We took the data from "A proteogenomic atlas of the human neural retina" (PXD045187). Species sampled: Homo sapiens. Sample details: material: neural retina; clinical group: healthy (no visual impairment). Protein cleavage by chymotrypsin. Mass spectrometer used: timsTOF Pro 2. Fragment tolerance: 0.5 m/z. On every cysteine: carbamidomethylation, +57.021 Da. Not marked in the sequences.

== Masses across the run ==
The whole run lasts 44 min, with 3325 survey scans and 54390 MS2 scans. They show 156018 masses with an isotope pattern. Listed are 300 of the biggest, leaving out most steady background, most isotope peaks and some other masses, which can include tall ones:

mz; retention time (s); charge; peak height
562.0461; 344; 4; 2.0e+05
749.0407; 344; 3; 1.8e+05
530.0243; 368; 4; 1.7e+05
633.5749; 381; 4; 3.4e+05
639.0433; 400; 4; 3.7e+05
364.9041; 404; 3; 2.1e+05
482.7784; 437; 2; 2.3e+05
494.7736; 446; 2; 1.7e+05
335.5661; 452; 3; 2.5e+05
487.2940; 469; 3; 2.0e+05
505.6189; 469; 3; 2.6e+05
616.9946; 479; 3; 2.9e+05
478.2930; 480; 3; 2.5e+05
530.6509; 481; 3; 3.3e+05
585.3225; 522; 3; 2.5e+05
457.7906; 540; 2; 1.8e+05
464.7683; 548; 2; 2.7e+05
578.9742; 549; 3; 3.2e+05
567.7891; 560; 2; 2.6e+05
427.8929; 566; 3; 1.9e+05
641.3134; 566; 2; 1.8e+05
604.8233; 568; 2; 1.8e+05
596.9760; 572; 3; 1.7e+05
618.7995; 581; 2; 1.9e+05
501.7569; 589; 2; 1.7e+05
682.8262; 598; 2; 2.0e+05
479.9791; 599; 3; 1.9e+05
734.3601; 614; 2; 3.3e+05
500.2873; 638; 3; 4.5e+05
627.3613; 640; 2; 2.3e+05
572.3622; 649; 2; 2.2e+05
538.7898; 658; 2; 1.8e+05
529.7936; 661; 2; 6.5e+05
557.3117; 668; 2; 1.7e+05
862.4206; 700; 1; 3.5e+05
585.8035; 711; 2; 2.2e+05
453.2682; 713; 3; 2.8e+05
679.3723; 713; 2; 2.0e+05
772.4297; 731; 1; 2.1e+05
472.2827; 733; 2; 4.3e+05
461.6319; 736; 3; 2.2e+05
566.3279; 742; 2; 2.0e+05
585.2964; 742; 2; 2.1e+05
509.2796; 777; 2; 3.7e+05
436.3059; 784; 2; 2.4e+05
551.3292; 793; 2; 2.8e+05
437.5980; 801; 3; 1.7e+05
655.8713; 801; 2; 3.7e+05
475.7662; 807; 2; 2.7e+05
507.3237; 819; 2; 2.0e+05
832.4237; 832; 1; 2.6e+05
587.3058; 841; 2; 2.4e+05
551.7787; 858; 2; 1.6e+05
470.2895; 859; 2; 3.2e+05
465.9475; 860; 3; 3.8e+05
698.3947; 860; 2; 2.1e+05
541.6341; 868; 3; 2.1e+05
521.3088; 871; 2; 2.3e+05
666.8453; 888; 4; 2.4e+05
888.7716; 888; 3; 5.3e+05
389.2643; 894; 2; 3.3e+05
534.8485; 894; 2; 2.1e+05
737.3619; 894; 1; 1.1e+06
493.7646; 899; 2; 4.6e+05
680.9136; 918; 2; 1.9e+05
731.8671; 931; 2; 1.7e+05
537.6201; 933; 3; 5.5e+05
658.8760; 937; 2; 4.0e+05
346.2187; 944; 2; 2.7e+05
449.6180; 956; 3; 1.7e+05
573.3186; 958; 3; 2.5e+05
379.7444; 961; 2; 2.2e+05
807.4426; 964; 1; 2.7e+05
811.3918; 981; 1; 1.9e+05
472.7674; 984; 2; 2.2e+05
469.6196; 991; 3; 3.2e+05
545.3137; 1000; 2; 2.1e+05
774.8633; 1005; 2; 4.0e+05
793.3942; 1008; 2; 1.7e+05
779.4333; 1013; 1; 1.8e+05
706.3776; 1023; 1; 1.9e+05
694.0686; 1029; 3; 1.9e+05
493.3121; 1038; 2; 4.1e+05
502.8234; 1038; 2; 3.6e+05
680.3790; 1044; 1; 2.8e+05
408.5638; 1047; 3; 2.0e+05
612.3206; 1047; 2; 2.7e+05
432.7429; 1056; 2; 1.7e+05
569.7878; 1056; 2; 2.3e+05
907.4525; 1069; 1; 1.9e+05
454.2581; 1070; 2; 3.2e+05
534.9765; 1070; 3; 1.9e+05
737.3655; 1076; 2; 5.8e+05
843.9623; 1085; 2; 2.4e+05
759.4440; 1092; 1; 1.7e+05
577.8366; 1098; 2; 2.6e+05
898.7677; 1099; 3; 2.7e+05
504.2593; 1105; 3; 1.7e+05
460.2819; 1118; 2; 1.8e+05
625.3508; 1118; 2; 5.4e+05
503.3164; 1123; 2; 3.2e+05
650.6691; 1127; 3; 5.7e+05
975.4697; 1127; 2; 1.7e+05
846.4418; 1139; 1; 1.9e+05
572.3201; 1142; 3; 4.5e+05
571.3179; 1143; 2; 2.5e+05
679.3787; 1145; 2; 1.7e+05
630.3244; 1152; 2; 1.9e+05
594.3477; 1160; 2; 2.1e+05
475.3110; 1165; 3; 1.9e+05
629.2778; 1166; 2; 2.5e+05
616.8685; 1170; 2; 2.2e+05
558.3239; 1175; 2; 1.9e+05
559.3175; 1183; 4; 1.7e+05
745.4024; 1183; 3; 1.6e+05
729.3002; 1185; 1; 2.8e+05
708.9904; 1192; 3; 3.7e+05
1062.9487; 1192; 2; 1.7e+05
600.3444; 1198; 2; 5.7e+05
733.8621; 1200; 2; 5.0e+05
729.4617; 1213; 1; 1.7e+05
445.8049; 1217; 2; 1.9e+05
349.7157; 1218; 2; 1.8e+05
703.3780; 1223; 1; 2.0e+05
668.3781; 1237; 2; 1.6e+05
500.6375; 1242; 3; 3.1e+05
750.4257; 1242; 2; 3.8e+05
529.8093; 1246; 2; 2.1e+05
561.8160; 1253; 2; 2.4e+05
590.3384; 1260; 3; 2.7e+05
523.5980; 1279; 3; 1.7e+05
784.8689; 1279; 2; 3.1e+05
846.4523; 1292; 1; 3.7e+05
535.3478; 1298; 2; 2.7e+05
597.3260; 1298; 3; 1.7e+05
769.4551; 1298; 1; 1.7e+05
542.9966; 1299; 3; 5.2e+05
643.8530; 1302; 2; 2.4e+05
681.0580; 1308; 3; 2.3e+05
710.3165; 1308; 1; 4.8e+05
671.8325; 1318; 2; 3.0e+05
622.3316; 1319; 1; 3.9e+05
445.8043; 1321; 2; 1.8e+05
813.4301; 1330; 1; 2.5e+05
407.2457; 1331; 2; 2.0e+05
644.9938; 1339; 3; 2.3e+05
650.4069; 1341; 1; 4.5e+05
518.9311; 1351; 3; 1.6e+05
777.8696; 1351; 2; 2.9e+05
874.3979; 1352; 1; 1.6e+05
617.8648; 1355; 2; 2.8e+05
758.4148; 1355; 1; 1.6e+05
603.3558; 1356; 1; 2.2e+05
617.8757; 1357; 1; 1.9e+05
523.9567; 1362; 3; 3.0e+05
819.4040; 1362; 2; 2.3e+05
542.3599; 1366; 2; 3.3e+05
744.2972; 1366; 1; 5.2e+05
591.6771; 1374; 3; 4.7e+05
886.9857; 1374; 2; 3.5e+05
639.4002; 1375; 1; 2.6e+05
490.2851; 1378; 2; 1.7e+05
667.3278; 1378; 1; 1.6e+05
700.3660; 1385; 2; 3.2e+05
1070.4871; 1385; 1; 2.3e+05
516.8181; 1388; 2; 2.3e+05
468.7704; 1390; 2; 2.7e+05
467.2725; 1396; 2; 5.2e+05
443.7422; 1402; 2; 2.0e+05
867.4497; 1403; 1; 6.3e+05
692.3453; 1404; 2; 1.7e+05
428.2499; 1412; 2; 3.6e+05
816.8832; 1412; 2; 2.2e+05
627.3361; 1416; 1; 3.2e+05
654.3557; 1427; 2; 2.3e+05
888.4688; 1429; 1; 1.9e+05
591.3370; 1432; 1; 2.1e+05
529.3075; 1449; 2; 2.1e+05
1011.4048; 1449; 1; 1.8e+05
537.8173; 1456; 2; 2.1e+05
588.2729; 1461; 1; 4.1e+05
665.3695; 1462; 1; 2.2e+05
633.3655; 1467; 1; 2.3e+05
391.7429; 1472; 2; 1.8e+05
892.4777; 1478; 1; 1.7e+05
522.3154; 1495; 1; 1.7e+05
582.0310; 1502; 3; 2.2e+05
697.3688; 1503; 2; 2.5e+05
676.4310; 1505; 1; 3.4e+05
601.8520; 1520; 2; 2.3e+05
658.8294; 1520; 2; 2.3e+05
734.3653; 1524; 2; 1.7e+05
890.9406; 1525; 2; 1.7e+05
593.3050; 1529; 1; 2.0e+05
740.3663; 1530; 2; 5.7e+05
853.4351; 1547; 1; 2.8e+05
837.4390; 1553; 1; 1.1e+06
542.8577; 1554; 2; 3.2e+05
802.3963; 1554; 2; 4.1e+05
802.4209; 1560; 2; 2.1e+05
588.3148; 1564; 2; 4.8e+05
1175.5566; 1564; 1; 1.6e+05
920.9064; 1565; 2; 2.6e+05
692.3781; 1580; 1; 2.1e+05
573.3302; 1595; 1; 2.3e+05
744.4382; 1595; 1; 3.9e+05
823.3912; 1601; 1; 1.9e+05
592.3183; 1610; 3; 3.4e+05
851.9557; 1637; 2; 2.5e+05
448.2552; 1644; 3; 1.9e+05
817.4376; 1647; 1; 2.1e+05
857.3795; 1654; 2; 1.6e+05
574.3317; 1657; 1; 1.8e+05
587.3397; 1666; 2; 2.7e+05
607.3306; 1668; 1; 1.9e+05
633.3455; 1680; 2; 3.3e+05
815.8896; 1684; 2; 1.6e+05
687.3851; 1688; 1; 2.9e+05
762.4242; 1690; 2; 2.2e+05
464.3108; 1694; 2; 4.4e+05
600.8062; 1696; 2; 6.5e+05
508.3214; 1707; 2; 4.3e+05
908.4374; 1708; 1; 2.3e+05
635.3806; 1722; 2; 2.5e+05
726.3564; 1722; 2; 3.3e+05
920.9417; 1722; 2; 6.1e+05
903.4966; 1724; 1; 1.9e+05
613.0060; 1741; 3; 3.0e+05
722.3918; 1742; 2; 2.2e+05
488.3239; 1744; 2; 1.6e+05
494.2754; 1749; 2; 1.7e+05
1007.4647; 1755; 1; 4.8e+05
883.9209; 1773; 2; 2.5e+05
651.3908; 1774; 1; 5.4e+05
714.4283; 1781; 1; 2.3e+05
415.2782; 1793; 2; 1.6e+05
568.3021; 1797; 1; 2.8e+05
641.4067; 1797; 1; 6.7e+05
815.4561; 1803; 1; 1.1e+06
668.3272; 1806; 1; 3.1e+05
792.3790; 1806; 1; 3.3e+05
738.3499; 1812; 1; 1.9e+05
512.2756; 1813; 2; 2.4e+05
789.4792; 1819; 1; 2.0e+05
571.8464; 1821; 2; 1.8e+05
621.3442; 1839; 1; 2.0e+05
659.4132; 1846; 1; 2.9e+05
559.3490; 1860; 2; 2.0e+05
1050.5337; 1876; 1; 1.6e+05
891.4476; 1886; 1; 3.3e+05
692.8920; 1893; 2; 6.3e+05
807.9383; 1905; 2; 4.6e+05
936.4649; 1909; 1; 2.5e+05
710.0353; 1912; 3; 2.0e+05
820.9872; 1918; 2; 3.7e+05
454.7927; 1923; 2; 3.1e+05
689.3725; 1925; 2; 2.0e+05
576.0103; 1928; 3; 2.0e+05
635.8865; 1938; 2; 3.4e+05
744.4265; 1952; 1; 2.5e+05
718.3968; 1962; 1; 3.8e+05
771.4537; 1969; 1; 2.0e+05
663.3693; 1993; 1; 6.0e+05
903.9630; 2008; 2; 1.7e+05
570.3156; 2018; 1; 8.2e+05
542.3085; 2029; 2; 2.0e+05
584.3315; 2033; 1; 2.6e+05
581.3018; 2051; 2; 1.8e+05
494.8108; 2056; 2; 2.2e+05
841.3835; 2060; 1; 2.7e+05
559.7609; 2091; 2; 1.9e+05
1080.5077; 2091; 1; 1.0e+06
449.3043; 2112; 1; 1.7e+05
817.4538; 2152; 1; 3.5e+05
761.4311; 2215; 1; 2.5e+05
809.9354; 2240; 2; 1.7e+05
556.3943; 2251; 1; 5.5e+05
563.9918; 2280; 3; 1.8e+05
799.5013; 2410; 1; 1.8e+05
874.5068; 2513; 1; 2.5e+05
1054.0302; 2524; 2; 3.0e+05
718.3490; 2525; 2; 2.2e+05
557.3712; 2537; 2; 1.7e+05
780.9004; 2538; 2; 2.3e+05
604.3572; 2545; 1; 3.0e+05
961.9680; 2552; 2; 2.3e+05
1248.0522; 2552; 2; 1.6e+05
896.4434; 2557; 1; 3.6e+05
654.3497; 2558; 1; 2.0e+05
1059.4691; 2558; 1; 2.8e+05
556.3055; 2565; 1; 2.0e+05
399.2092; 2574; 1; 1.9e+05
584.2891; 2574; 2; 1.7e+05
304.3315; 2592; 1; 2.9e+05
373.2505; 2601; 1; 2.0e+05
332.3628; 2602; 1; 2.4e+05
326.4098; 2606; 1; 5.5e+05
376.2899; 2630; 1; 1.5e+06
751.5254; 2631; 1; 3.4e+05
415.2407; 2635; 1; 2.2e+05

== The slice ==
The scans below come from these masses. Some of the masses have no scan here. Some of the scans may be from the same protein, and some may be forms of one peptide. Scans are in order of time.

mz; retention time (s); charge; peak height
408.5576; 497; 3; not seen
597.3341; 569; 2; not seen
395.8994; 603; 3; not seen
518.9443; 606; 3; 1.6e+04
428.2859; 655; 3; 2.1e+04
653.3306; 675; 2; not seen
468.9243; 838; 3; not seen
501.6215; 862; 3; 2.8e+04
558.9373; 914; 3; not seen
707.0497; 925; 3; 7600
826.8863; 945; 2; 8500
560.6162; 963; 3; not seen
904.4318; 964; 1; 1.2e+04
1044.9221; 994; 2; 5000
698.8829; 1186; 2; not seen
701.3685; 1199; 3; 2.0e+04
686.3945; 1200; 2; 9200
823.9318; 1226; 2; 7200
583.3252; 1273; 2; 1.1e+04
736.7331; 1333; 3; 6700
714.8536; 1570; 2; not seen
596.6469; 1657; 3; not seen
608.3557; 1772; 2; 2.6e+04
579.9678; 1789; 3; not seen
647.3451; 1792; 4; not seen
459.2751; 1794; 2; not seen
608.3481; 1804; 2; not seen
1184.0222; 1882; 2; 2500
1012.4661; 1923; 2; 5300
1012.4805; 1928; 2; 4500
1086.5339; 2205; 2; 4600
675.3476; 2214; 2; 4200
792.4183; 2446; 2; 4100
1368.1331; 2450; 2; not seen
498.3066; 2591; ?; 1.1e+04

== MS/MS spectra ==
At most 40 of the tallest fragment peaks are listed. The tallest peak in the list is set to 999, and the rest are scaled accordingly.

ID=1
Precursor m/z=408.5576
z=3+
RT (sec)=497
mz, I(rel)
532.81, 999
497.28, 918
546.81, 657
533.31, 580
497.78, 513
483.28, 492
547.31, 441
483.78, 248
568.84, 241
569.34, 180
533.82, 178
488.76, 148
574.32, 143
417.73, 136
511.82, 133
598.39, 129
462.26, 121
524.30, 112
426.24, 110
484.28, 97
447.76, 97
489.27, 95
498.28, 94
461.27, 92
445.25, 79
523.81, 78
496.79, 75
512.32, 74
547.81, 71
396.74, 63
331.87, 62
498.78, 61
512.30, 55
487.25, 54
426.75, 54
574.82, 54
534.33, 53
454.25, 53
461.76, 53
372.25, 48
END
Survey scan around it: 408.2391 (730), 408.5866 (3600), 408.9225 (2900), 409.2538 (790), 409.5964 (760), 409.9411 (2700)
Peptide call: SNERHARAAVL (99%)
From: RNA-binding protein Raly (RALY, Q9UKM9)
Fragment assignments:
426.24 b7++
461.76 b8++
487.25 b4+
497.28 b9++
511.82 y9++
546.81 b10++
568.84 y10++

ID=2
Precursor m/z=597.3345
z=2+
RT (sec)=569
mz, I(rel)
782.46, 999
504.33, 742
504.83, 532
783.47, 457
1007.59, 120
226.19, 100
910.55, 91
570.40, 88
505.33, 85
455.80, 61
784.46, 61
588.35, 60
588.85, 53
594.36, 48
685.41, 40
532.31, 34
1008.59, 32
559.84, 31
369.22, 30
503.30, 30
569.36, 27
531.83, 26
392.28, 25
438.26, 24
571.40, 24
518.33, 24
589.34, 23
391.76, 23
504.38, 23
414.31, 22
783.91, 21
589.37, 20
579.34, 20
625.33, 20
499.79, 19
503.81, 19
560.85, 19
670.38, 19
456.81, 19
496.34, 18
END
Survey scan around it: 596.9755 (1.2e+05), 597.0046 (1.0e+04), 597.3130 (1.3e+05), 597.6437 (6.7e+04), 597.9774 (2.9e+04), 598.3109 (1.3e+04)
Peptide call: GEPKPDRPKGL (99%)
From: RNA-binding protein Raly (RALY, Q9UKM9)
Fragment assignments:
391.76 y7++
414.31 y4+
455.80 y8++
503.30 b9++
504.33 y9++
531.83 b10++
559.84 y10-H2O++
570.40 y5+
571.40 y5+ 13C
588.35 p-H2O++
685.41 y6+
782.46 y7+
783.47 y7+ 13C
910.55 y8+
1007.59 y9+
1008.59 y9+ 13C

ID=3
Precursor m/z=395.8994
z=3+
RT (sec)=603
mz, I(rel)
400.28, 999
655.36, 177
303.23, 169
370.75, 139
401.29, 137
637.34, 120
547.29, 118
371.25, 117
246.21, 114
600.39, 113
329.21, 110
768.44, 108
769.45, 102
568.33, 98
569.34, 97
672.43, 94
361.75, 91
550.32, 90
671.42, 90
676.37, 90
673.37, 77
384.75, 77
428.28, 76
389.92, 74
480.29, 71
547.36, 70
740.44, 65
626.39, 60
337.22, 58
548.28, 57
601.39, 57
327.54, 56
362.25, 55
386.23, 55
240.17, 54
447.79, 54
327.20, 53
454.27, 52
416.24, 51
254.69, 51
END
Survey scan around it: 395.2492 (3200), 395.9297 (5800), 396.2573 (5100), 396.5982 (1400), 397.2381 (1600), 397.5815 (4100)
Peptide call: EKEKASLPGVK (99%)
From: Elongation factor 1-beta (EEF1B2, P24534)
Fragment assignments:
240.17 b2-H2O+
246.21 y2+
303.23 y3+
337.22 b6++
384.75 b7-H2O++
400.28 y4+
401.29 y4+ 13C
568.33 b5-H2O+
600.39 y6+
601.39 y6+ 13C
655.36 b6-H2O+
671.42 y7+
768.44 b7-H2O+

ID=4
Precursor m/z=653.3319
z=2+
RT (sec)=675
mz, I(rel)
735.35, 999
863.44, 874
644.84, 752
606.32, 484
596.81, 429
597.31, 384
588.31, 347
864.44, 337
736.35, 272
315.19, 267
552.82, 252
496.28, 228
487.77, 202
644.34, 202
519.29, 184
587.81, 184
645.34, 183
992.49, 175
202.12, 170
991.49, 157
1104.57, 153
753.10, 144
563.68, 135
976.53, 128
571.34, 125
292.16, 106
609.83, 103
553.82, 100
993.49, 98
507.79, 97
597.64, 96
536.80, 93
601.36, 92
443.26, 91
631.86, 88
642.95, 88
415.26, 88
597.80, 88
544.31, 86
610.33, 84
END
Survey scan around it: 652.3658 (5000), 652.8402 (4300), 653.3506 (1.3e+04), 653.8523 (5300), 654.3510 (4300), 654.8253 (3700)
Peptide call: SNLQKESRACL (99%)
From: Lamin-B1 (LMNB1, P20700)
Fragment assignments:
202.12 b2+
292.16 y2+
315.19 b3+
415.26 a4+
443.26 b4+
496.28 y8++
507.79 b9++
519.29 y4+
552.82 y9++
571.34 b5+
587.81 b10++
606.32 y5+
609.83 y10++
644.34 p-H2O++
735.35 y6+
736.35 y6+ 13C
863.44 y7+
864.44 y7+ 13C
991.49 y8+
1104.57 y9+

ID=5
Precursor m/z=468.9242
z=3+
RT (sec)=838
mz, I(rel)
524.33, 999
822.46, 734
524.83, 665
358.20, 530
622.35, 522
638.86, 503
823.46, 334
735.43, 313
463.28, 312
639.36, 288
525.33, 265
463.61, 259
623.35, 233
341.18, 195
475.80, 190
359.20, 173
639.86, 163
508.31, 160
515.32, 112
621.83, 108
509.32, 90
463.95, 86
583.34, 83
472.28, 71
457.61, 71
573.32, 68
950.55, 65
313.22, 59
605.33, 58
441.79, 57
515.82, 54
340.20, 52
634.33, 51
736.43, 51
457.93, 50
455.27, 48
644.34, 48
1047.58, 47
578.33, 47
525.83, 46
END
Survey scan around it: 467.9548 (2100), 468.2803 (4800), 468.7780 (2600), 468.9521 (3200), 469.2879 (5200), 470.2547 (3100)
Peptide call: KNDPKSINSRVF (99%)
From: RNA-binding protein Raly (RALY, Q9UKM9) (or a close relative)
Fragment assignments:
340.20 b3-H2O+
341.18 b3-NH3+
358.20 b3+
359.20 b3+ 13C
455.27 b4+
463.28 p-H2O+++
475.80 y8++
508.31 y4+
515.32 y9-H2O++
524.33 y9++
583.34 b5+
605.33 y5-NH3+
622.35 y5+
623.35 y5+ 13C
638.86 y11++
735.43 y6+
736.43 y6+ 13C
822.46 y7+
823.46 y7+ 13C
950.55 y8+
1047.58 y9+

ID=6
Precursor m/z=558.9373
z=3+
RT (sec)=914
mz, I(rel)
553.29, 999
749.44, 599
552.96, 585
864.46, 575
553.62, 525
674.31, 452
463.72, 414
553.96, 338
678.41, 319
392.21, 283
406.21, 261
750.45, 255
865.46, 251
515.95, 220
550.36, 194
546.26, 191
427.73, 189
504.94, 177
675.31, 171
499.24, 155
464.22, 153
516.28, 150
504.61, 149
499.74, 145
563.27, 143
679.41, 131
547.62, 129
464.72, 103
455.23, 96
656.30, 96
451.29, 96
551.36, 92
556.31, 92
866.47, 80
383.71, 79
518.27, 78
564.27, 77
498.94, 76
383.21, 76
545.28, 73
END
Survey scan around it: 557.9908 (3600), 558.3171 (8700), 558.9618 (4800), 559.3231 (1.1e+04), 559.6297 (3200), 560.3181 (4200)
Peptide call: EMREQHDAQVRLY (99%)
From: Lamin-B1 (LMNB1, P20700)
Fragment assignments:
406.21 b6++
451.29 y3+
463.72 b7++
499.24 b8++
516.28 y12+++
518.27 a4+
546.26 b4+
550.36 y4+
551.36 y4+ 13C
553.29 p-H2O+++
563.27 b9++
656.30 b5-H2O+
674.31 b5+
675.31 b5+ 13C
678.41 y5+
679.41 y5+ 13C
749.44 y6+
750.45 y6+ 13C
864.46 y7+
865.46 y7+ 13C

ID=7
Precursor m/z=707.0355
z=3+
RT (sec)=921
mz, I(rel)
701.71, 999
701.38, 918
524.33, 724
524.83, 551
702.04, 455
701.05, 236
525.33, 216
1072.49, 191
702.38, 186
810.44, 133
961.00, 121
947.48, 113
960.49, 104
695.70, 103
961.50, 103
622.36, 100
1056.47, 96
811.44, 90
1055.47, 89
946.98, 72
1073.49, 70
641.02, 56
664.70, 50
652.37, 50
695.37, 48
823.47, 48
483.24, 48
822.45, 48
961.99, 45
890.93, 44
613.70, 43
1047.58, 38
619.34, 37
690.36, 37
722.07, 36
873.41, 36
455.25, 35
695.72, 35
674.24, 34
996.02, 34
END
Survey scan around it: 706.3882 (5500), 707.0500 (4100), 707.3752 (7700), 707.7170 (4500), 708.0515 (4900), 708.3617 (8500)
Relative to scan 5, this peptide measures about 714.33 Da heavier. The peaks in common include that scan's y5+, y7+, y9+ and y9++. Shifted by that mass, divided by the ion's charge: that scan's b3+ to 1072.49 (b10+ here), y11++ to 996.02 (y18++ here).
Peptide call: QASNVTNKNDPKSINSRVF (90%)
From: RNA-binding protein Raly (RALY, Q9UKM9)
Fragment assignments:
483.24 b5-NH3+
524.33 y9++
622.36 y5+
701.38 p-H2O+++
810.44 y14++
822.45 y7+
961.00 y17++
996.02 y18++
1047.58 y9+
1055.47 b10-NH3+
1072.49 b10+
1073.49 b10+ 13C

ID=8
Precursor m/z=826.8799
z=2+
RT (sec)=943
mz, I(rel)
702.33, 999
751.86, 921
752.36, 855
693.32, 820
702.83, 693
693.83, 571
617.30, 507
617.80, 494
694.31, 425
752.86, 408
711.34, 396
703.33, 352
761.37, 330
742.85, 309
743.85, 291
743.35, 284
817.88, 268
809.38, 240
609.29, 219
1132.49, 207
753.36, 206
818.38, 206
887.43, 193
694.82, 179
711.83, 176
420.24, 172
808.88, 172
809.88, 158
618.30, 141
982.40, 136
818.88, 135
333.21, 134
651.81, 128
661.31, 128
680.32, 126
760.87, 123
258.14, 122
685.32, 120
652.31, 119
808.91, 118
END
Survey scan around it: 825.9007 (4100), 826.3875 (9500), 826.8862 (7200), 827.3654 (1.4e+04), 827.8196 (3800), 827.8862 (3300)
Peptide call: ENARLSSEMNTSTVN (99%)
From: Lamin-B1 (LMNB1, P20700)
Fragment assignments:
333.21 y3+
420.24 y4+
617.30 b11++ or y6-H2O+
711.34 b13++
760.87 b14++
817.88 p-H2O++
887.43 b8+
982.40 y9+
1132.49 b10+

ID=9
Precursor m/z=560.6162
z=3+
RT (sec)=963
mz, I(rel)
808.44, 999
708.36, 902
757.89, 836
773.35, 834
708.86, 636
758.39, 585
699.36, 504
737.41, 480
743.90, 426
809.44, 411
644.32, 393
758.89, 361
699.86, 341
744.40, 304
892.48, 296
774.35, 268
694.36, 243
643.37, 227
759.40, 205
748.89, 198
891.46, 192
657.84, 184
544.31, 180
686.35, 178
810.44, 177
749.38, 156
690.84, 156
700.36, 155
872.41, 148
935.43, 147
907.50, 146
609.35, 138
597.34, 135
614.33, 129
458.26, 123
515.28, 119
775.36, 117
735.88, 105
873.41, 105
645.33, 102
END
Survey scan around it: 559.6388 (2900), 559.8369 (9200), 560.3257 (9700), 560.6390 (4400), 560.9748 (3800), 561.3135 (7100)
Peptide call: KNSQGEEVAQRSTVF (99%)
From: Lamin-B1 (LMNB1, P20700)
Fragment assignments:
458.26 b4+
515.28 b5+
609.35 y5+
614.33 b11++
644.32 b6+
645.33 b6+ 13C
657.84 b12++
708.36 b13++
737.41 y6+
748.89 b14-H2O++
757.89 b14++
773.35 b7+
774.35 b7+ 13C
808.44 y7+
809.44 y7+ 13C
872.41 b8+
873.41 b8+ 13C
907.50 y8+

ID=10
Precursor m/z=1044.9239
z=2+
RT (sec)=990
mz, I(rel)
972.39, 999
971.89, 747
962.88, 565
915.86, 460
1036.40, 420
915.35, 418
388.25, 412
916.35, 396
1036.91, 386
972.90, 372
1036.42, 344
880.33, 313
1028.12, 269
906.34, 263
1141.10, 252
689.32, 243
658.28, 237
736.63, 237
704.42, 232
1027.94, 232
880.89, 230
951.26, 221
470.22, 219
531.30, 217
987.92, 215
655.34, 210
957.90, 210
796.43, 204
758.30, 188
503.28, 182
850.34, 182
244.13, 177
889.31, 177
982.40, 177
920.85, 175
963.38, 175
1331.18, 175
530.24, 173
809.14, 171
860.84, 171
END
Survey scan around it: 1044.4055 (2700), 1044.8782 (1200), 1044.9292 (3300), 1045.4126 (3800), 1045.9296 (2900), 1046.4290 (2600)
Peptide call: SEEELEHSQDTDADDGALQ (80%)
From: RNA-binding protein Raly (RALY, Q9UKM9), if the peptide is right
Fragment assignments:
388.25 y4+
503.28 y5+
689.32 y7+
880.33 b16++
915.35 b17++
972.39 b18++
1036.40 p-H2O++
1036.91 p-NH3++

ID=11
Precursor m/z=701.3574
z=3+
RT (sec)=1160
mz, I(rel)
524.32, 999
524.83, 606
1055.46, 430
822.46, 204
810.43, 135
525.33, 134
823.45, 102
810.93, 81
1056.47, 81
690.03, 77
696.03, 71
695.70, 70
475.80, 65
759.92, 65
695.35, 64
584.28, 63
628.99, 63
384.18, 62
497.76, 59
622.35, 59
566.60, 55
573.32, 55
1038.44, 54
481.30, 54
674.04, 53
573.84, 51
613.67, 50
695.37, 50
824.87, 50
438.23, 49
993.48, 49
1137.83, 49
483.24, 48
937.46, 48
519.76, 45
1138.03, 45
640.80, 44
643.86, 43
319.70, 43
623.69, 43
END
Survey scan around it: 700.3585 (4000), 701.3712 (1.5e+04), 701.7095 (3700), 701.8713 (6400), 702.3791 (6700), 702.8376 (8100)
Compared with scan 7, the neutral mass is about 17.03 Da lighter. The peaks in common include that scan's y5+, y7+, y9++ and y14++. Moved by the same mass: scan 7's b10+ to 1055.46.
Peptide call: [-17.0265]-QASNVTNKNDPKSINSRVF (90%)
From: RNA-binding protein Raly (RALY, Q9UKM9)
Fragment assignments:
384.18 b4+
475.80 y8++
483.24 b5+
524.32 y9++
584.28 b6+
622.35 y5+
759.92 y13++
810.43 y14++
822.46 y7+
823.45 y7+ 13C
1038.44 b10-NH3+
1055.46 b10+
1056.47 b10+ 13C

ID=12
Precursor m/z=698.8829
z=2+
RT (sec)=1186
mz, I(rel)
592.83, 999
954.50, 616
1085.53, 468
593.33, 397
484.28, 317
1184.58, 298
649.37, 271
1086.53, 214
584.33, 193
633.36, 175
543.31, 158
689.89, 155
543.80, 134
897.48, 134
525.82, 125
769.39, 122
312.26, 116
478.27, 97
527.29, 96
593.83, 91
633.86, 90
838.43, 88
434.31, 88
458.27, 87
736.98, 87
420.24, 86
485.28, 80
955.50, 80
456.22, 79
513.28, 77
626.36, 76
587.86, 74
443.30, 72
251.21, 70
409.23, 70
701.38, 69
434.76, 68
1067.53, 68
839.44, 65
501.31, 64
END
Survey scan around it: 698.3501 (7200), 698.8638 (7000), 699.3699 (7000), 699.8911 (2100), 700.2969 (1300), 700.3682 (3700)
Peptide call: VIVMGKEGVHGGTL (99%)
From: Isoform IIb of Profilin-2 (PFN2, P35080-2)
Fragment assignments:
312.26 b3+
443.30 b4+
484.28 y5+
485.28 y5+ 13C
525.82 b10++
543.31 y11++
592.83 y12++
633.36 b13++
649.37 y13++
689.89 p-H2O++
769.39 y8+
897.48 y9+
954.50 y10+
955.50 y10+ 13C
1067.53 y11-H2O+
1085.53 y11+
1086.53 y11+ 13C
1184.58 y12+

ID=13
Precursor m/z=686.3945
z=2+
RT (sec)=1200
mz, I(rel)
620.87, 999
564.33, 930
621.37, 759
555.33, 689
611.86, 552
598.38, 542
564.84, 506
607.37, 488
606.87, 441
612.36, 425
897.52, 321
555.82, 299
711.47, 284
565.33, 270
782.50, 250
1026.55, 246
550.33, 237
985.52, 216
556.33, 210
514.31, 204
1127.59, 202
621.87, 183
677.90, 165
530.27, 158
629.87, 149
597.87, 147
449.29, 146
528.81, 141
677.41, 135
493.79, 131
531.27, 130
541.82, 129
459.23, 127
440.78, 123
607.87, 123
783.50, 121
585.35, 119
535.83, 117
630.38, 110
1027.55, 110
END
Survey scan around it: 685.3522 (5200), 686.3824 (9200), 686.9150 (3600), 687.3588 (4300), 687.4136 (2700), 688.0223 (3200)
Peptide call: AAAKKQLADETLL (99%)
From: Lamin-B1 (LMNB1, P20700)
Fragment assignments:
449.29 b9++
564.33 b11++
598.38 b6+
620.87 b12++
677.41 p-H2O++
711.47 b7+
782.50 b8+
783.50 b8+ 13C
897.52 b9+
1026.55 b10+
1027.55 b10+ 13C
1127.59 b11+

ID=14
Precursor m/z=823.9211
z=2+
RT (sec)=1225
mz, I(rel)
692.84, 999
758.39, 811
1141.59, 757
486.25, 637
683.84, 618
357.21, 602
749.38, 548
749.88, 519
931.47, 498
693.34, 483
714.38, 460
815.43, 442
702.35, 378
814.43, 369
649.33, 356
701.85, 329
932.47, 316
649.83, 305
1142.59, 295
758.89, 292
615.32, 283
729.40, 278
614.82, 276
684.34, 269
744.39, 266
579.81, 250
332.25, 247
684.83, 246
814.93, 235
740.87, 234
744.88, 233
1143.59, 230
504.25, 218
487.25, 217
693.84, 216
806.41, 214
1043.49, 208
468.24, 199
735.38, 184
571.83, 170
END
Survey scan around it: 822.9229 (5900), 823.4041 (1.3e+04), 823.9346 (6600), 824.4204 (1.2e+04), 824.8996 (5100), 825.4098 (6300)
Peptide call: AKATGATQQDANASSLL (85%)
From: Nucleolar and coiled-body phosphoprotein 1 (NOLC1, Q14978)
Fragment assignments:
332.25 y3+
614.82 b13++
701.85 b15++
729.40 b8+
758.39 b16++
814.93 p-H2O++
1043.49 b11+

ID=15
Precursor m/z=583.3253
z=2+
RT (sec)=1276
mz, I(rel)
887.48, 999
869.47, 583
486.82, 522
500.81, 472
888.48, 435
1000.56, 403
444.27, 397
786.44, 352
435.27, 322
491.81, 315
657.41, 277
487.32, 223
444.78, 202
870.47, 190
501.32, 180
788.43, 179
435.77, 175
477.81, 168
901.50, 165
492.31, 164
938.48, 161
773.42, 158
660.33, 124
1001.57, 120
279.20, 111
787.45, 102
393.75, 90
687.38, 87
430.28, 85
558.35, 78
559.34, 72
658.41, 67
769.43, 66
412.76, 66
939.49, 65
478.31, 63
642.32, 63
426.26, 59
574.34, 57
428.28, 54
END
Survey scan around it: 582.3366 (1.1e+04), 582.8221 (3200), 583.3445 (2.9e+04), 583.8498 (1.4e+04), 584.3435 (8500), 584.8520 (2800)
Peptide call: VKKSDVETIF (99%)
From: RNA-binding protein Raly (RALY, Q9UKM9)
Fragment assignments:
279.20 y2+
393.75 b7++
426.26 b4-NH3+
444.27 b8++
500.81 b9++
558.35 b5+
574.34 p-H2O++
657.41 b6+
658.41 b6+ 13C
769.43 b7-NH3+
786.44 b7+
787.45 b7+ 13C
869.47 b8-H2O+
887.48 b8+
888.48 b8+ 13C
938.48 y8+
939.49 y8+ 13C
1000.56 b9+
1001.57 b9+ 13C

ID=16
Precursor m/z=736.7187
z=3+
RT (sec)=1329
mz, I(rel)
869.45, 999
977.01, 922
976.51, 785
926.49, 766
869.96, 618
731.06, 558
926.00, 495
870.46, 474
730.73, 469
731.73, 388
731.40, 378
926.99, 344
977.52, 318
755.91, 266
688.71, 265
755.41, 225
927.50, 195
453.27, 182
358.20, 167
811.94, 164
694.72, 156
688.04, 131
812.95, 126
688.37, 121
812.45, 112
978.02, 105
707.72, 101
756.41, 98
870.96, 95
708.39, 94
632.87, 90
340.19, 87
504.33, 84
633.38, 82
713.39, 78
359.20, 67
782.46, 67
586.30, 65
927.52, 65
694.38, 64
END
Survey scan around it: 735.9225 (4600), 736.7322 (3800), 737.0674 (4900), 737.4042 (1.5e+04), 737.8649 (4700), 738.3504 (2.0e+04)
Peptide call: AGQTLDINMAGEPKPDRPKGL (90%)
From: RNA-binding protein Raly (RALY, Q9UKM9)
Fragment assignments:
340.19 b4-H2O+
358.20 b4+
453.27 b5-H2O+
504.33 y9++ or y14+++
586.30 b6+
632.87 y12++
694.38 y19+++
713.39 y20+++
731.06 p-H2O+++
755.41 y14++
782.46 y7+
811.94 y15++
869.45 y16++
926.00 y17++
977.01 y18++

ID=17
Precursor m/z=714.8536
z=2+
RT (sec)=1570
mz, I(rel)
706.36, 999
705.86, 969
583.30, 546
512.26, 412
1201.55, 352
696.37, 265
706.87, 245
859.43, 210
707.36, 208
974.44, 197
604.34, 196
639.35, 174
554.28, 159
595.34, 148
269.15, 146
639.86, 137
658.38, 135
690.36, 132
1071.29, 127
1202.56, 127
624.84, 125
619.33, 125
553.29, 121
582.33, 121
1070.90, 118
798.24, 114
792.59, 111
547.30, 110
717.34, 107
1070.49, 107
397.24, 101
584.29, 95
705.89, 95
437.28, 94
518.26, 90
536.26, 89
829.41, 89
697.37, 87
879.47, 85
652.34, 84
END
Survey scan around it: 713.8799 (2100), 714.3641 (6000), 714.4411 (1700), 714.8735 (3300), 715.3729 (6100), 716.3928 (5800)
Peptide call: QVLNDYLADKSY (99%)
From: Elongation factor 1-beta (EEF1B2, P24534)
Fragment assignments:
269.15 y2+
397.24 y3+
437.28 b4-H2O+
512.26 y4+
553.29 b5-NH3+
583.30 y5+
584.29 y5+ 13C
696.37 y6+
697.37 y6+ 13C
705.86 p-H2O++
829.41 b7-NH3+
859.43 y7+
974.44 y8+
1070.49 y9-H2O+
1201.55 y10+
1202.56 y10+ 13C

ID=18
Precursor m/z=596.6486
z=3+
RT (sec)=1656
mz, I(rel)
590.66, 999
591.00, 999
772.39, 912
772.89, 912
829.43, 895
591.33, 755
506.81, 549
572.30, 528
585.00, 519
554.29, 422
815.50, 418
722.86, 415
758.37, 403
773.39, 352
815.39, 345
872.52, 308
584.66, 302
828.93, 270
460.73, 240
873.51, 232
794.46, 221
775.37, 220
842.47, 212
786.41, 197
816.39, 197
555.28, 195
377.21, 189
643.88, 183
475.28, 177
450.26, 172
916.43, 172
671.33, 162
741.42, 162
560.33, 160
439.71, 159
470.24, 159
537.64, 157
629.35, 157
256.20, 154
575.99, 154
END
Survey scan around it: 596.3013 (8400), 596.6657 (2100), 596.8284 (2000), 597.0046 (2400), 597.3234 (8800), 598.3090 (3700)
Peptide call: KNQNSWGTGEDVKVIL (99%)
From: Lamin-B1 (LMNB1, P20700)
Fragment assignments:
554.29 b5-H2O+
572.30 b5+
590.66 p-H2O+++
722.86 b13++
741.42 b6-NH3+
758.37 b6+
772.39 b14++
815.39 b7+
815.50 y7+
816.39 y7+ 13C
828.93 b15++
872.52 y8+
916.43 b8+

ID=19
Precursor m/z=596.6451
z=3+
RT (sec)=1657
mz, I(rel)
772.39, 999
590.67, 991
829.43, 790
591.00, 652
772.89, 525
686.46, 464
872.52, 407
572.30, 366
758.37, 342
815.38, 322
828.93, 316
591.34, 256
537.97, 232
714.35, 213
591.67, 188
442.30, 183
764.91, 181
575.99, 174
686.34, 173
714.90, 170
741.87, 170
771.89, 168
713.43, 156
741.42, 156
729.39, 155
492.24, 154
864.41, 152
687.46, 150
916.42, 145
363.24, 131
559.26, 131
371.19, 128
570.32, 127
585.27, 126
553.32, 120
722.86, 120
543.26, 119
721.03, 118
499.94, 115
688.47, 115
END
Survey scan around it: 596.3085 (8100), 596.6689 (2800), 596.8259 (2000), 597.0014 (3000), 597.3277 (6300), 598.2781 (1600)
Same precursor as scan 18 and at about the same time. Recurring here: scan 18's b5+, b6+, b7+, b8+, b13++, b14++, b15++ and y8+.
Peptide call: KNQNSWGTGEDVKVIL (99%)
From: Lamin-B1 (LMNB1, P20700)
Fragment assignments:
371.19 b3+
572.30 b5+
590.67 p-H2O+++
686.46 y6+
687.46 y6+ 13C
722.86 b13++
758.37 b6+
772.39 b14++
815.38 b7+
828.93 b15++
872.52 y8+
916.42 b8+

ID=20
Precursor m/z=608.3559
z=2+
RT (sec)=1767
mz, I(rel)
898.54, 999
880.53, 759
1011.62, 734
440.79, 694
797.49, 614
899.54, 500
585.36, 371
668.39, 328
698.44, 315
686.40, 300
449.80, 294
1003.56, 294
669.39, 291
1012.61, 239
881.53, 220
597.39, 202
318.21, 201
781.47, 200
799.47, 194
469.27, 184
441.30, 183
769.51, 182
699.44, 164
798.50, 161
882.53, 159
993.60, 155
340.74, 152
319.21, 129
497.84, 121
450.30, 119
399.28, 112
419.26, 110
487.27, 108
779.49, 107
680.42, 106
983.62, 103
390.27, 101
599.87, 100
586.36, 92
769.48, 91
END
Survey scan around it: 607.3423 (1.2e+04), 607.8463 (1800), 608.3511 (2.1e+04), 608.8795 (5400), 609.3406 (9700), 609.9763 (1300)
Peptide call: VLKAGQTVTIW (99%)
From: Lamin-B1 (LMNB1, P20700)
Fragment assignments:
318.21 y2+
399.28 b8++
419.26 y3+
449.80 b9++
469.27 b5+
597.39 b6+
680.42 b7-H2O+
698.44 b7+
699.44 b7+ 13C
769.51 a8+
779.49 b8-H2O+
797.49 b8+
798.50 b8+ 13C
880.53 b9-H2O+
898.54 b9+
899.54 b9+ 13C
983.62 a10+
993.60 b10-H2O+
1003.56 y9+
1011.62 b10+
1012.61 b10+ 13C

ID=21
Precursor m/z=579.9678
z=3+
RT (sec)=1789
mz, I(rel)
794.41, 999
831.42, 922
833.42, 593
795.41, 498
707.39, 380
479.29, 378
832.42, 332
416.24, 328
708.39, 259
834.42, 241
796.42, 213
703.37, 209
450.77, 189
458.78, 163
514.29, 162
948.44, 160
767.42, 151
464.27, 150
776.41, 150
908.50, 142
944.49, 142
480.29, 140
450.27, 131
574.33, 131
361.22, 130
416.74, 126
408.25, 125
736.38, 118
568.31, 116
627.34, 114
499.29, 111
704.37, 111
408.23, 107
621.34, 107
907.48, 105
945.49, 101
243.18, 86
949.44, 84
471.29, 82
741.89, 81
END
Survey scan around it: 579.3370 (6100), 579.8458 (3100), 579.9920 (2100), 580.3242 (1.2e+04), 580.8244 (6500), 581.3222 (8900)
Peptide call: GFLRDNQLSEVANKF (99%)
From: Nucleolar and coiled-body phosphoprotein 1 (NOLC1, Q14978)
Fragment assignments:
408.25 y3+
416.24 b7++
479.29 y4+
480.29 y4+ 13C
621.34 b11-H2O++
703.37 b6+
704.37 b6+ 13C
707.39 y6+
767.42 y13++
776.41 y7-H2O+
794.41 y7+
795.41 y7+ 13C
831.42 b7+
832.42 b7+ 13C
907.48 y8+
944.49 b8+
945.49 b8+ 13C

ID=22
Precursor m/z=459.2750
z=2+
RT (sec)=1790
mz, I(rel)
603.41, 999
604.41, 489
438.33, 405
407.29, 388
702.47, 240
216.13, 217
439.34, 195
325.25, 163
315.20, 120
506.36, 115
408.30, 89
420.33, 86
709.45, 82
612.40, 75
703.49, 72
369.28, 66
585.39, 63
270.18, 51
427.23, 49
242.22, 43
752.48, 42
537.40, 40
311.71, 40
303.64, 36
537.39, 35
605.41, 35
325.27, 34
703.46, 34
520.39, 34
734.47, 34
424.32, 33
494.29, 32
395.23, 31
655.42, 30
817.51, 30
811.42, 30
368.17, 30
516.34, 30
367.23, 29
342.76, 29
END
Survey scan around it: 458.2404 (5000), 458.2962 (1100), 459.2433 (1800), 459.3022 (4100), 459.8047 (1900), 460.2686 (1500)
Peptide call: TNVPVKLF (99%)
From: RNA-binding protein Raly (RALY, Q9UKM9)
Fragment assignments:
216.13 b2+
315.20 b3+
395.23 b4-NH3+
407.29 y3+
408.30 y3+ 13C
494.29 b5-NH3+
506.36 y4+
585.39 y5-H2O+
603.41 y5+
604.41 y5+ 13C
702.47 y6+
703.46 y6+ 13C
734.47 b7-H2O+
752.48 b7+

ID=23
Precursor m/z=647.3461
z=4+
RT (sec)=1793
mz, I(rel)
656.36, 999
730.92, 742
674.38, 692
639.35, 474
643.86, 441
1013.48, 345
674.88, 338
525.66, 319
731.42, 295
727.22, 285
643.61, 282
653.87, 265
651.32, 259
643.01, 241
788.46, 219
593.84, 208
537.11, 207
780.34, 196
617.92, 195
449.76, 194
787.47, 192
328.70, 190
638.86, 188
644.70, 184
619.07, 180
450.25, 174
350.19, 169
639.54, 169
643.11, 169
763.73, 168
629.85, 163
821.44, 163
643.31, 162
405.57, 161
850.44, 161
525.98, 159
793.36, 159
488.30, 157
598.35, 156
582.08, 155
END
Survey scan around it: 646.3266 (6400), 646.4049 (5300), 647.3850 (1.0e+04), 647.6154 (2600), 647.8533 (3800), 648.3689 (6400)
Peptide call: ERIQELEDLLAKEKDNSRRML (90%)
From: Lamin-B1 (LMNB1, P20700)
Fragment assignments:
328.70 b5++
449.76 b7++
525.66 y13+++
638.86 y10++
643.01 p-H2O++++
656.36 b5+
674.38 y11++
730.92 y12++
787.47 y13++
1013.48 b8+

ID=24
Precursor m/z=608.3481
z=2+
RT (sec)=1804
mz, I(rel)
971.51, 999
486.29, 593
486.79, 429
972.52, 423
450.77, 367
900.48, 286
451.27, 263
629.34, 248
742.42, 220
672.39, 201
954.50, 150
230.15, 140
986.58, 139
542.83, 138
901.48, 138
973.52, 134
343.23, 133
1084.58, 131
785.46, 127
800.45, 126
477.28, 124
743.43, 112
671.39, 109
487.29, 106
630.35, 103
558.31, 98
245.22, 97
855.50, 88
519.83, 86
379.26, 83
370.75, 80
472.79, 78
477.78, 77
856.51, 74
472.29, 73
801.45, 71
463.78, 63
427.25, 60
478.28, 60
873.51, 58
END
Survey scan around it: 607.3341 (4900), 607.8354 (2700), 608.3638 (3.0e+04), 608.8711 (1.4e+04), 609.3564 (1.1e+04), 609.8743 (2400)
Peptide call: TQIKSNIDALL (99%)
From: RNA-binding protein Raly (RALY, Q9UKM9)
Fragment assignments:
230.15 b2+
245.22 y2+
343.23 b3+
450.77 b8++
486.29 b9++
542.83 b10++
558.31 b5+
672.39 b6+
785.46 b7+
855.50 y8-H2O+
873.51 y8+
900.48 b8+
901.48 b8+ 13C
954.50 b9-NH3+
971.51 b9+
972.52 b9+ 13C
986.58 y9+
1084.58 b10+

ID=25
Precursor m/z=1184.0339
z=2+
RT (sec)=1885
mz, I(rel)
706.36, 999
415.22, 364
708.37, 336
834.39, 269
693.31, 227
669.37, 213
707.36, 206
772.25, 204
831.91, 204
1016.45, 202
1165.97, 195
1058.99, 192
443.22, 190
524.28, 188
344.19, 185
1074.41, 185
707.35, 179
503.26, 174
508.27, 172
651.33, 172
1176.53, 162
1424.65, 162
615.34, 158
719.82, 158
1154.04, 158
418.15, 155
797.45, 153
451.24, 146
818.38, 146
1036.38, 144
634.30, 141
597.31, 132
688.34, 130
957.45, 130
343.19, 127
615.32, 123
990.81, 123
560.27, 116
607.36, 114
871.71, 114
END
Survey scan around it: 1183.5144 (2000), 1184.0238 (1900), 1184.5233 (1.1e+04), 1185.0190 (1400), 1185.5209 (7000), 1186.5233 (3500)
Peptide call: SQQASLGPTSDEFGQQPTGPTSF (90%)
From: Synaptoporin (SYNPR, Q8TBG9)
Fragment assignments:
344.19 b3+
415.22 b4+
451.24 y4+
508.27 y5+
597.31 b6-H2O+
615.34 b6+
688.34 y7-H2O+
706.36 y7+
707.35 y7+ 13C
834.39 y8+
957.45 b10+

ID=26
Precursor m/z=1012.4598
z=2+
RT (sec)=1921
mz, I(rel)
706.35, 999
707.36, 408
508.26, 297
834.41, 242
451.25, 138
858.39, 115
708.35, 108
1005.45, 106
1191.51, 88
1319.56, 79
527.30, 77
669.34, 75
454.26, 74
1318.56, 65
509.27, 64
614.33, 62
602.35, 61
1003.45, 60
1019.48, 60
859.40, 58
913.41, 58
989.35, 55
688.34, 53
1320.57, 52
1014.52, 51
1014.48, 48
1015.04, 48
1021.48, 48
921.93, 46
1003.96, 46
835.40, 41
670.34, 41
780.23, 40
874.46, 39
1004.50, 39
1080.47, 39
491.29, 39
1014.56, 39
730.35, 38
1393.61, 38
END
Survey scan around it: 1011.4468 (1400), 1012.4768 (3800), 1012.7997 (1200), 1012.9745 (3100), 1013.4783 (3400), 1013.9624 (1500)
Compared with scan 25, the neutral mass is about 343.15 Da lighter. Recurring here: scan 25's y4+, y5+, y7+ and y8+. Shifted by that mass: that scan's b10+ to 614.33 (b7+ here).
Peptide call: ASLGPTSDEFGQQPTGPTSF (90%)
From: Synaptoporin (SYNPR, Q8TBG9)
Fragment assignments:
451.25 y4+
508.26 y5+
527.30 b6+
614.33 b7+
688.34 y7-H2O+
706.35 y7+
707.36 y7+ 13C
834.41 y8+
835.40 y8+ 13C
858.39 b9+
859.40 b9+ 13C
1003.45 p-H2O++
1005.45 b10+
1019.48 y10+
1318.56 b13+
1393.61 y13-NH3+

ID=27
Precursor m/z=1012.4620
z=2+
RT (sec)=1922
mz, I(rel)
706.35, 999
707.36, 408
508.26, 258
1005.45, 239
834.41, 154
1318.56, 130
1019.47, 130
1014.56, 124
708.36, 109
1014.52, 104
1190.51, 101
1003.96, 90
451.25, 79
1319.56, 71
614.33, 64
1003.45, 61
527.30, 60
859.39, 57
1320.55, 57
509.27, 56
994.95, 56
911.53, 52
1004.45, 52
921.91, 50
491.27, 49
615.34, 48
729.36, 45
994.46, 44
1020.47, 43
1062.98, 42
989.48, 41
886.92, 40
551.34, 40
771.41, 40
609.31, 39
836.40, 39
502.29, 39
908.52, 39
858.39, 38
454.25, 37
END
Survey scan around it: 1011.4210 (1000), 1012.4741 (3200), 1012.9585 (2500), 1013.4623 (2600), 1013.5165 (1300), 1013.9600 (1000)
Same precursor as scan 26 and at about the same time. Recurring here: scan 26's b9+, b10+, b13+, y4+, y5+, y7+, y8+ and y10+.
Peptide call: ASLGPTSDEFGQQPTGPTSF (99%)
From: Synaptoporin (SYNPR, Q8TBG9)
Fragment assignments:
451.25 y4+
491.27 y5-NH3+
508.26 y5+
527.30 b6+
609.31 y6+
614.33 b7+
706.35 y7+
707.36 y7+ 13C
729.36 b8+
834.41 y8+
858.39 b9+
1003.45 p-H2O++
1005.45 b10+
1019.47 y10+
1020.47 y10+ 13C
1190.51 b12+
1318.56 b13+
1319.56 b13+ 13C

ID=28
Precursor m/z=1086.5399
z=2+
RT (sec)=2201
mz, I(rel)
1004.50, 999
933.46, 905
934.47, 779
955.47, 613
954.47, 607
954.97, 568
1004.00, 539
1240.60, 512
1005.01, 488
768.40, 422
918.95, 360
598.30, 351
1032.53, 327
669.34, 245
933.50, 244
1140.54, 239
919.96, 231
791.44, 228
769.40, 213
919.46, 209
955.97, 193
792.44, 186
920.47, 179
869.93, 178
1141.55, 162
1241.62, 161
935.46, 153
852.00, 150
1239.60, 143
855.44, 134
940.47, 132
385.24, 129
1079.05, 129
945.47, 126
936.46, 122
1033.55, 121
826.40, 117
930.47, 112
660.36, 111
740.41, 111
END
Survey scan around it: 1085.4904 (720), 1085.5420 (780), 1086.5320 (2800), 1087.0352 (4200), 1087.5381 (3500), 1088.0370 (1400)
Peptide call: LADKSYIEGYVPSQADVAVF (90%)
From: Elongation factor 1-beta (EEF1B2, P24534)
Fragment assignments:
660.36 b6-H2O+
791.44 b7+
918.95 b17++
920.47 b8+
933.46 y9+
954.47 b18++
1004.00 b19++
1032.53 y10+
1033.55 y10+ 13C
1140.54 b10+
1141.55 b10+ 13C
1239.60 b11+

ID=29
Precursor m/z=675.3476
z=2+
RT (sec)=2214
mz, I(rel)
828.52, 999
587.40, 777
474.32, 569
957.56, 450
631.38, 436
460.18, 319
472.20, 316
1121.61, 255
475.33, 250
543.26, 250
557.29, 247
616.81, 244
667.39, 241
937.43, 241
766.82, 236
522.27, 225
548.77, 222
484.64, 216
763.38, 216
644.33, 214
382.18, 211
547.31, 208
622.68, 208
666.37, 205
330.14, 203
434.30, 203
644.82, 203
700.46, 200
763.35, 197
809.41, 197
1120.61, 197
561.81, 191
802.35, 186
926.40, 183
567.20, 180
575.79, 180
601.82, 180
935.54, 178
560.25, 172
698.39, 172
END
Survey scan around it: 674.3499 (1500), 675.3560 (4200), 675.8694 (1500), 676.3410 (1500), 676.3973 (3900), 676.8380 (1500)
Peptide call: NDYEQLLDVKL (99%)
From: Lamin-B1 (LMNB1, P20700)
Fragment assignments:
474.32 y4+
475.33 y4+ 13C
522.27 b4+
587.40 y5+
666.37 p-H2O++
700.46 y6+
763.38 b6+
828.52 y7+
957.56 y8+
1120.61 y9+

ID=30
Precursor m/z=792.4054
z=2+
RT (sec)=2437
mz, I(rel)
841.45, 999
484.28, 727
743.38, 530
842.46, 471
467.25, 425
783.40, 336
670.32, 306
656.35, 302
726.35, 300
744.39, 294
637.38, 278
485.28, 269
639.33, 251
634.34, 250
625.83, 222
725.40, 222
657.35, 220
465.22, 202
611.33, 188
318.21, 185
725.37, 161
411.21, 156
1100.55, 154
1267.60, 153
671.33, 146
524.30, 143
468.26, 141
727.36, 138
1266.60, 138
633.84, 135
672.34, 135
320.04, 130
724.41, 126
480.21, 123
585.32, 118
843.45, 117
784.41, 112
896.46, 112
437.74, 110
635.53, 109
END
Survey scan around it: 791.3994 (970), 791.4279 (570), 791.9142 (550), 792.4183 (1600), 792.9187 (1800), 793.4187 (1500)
Peptide call: AANAGVTASPPTDLIW (90%)
From: Lamin-B1 (LMNB1, P20700)
Fragment assignments:
318.21 y2+
467.25 b6-NH3+
468.26 b6-NH3+ 13C
484.28 b6+
485.28 b6+ 13C
585.32 b7+
639.33 b8-NH3+
656.35 b8+
725.40 b9-H2O+
726.35 b9-NH3+ or y6-H2O+
743.38 b9+
744.39 y6+
783.40 p-H2O++
841.45 y7+
842.46 y7+ 13C
1100.55 y10+
1266.60 b14+

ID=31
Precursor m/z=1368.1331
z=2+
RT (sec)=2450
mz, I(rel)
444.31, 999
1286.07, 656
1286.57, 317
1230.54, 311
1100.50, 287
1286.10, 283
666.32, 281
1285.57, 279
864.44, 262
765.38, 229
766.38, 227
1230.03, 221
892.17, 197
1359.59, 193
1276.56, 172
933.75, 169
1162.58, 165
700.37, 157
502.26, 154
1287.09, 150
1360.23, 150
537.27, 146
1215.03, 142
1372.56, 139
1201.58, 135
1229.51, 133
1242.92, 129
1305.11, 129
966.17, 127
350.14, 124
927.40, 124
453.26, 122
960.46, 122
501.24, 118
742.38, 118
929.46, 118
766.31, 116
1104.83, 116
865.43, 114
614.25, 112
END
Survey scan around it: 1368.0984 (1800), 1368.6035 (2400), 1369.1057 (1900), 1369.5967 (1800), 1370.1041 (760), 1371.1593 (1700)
Peptide call: KTTIPEEEEEEEEAAGVVVEEELF (90%)
From: Lamin-B1 (LMNB1, P20700)
Fragment assignments:
444.31 b4+
537.27 y4+
666.32 y5+
765.38 y6+
766.31 y6+ 13C
864.44 y7+
865.43 y7+ 13C
1162.58 y11+
1286.07 b23++

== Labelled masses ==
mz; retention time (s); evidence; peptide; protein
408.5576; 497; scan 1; SNERHARAAVL; RALY
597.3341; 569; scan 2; GEPKPDRPKGL; RALY
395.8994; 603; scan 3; EKEKASLPGVK; EEF1B2
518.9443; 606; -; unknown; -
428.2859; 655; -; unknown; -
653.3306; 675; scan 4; SNLQKESRACL; LMNB1
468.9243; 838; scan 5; KNDPKSINSRVF; RALY (or a close relative)
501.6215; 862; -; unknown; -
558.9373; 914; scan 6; EMREQHDAQVRLY; LMNB1
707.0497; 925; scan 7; QASNVTNKNDPKSINSRVF; RALY
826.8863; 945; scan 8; ENARLSSEMNTSTVN; LMNB1
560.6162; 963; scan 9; KNSQGEEVAQRSTVF; LMNB1
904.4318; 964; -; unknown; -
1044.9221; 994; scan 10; SEEELEHSQDTDADDGALQ (uncertain); RALY, if the peptide is right
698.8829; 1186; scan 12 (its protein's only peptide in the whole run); VIVMGKEGVHGGTL; PFN2 (rests on one peptide)
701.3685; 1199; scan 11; [-17.0265]-QASNVTNKNDPKSINSRVF; RALY
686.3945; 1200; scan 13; AAAKKQLADETLL; LMNB1
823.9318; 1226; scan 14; AKATGATQQDANASSLL; NOLC1
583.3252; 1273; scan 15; VKKSDVETIF; RALY
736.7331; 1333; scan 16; AGQTLDINMAGEPKPDRPKGL; RALY
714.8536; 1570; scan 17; QVLNDYLADKSY; EEF1B2
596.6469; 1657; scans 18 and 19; KNQNSWGTGEDVKVIL; LMNB1
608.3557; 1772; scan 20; VLKAGQTVTIW; LMNB1
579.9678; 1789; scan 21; GFLRDNQLSEVANKF; NOLC1
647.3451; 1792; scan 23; ERIQELEDLLAKEKDNSRRML; LMNB1
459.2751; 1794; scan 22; TNVPVKLF; RALY
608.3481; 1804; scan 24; TQIKSNIDALL; RALY
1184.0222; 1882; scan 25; SQQASLGPTSDEFGQQPTGPTSF; SYNPR
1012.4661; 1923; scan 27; ASLGPTSDEFGQQPTGPTSF; SYNPR
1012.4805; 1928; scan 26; ASLGPTSDEFGQQPTGPTSF; SYNPR
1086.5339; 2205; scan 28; LADKSYIEGYVPSQADVAVF; EEF1B2
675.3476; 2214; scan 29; NDYEQLLDVKL; LMNB1
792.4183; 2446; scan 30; AANAGVTASPPTDLIW; LMNB1
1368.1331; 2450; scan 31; KTTIPEEEEEEEEAAGVVVEEELF; LMNB1
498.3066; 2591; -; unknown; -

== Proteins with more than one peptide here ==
- Scans 1, 2, 5, 7, 11, 15, 16, 22 and 24: 8 peptides of RNA-binding protein Raly (RALY, Q9UKM9). These scans cover residues 6-24, 33-42, 63-73, 81-101, 160-167 and 195-205 of its 306 residues. 1 of the peptides could also come from a close relative. Scan 10 may belong here too.
- Scans 3, 17 and 28: 3 peptides of Elongation factor 1-beta (EEF1B2, P24534). These scans cover residues 13-38 and 63-73 of its 225 residues.
- Scans 4, 6, 8, 9, 13, 18, 19, 20, 23, 29, 30 and 31: 11 peptides of Lamin-B1 (LMNB1, P20700). These scans cover residues 178-190, 248-260, 273-287, 308-339, 358-368 and 489-570 of its 586 residues.
- Scans 14 and 21: 2 peptides of Nucleolar and coiled-body phosphoprotein 1 (NOLC1, Q14978). These scans cover residues 20-51 of its 699 residues.
- Scans 25, 26 and 27: 2 peptides of Synaptoporin (SYNPR, Q8TBG9). These scans cover residues 239-261 of its 265 residues.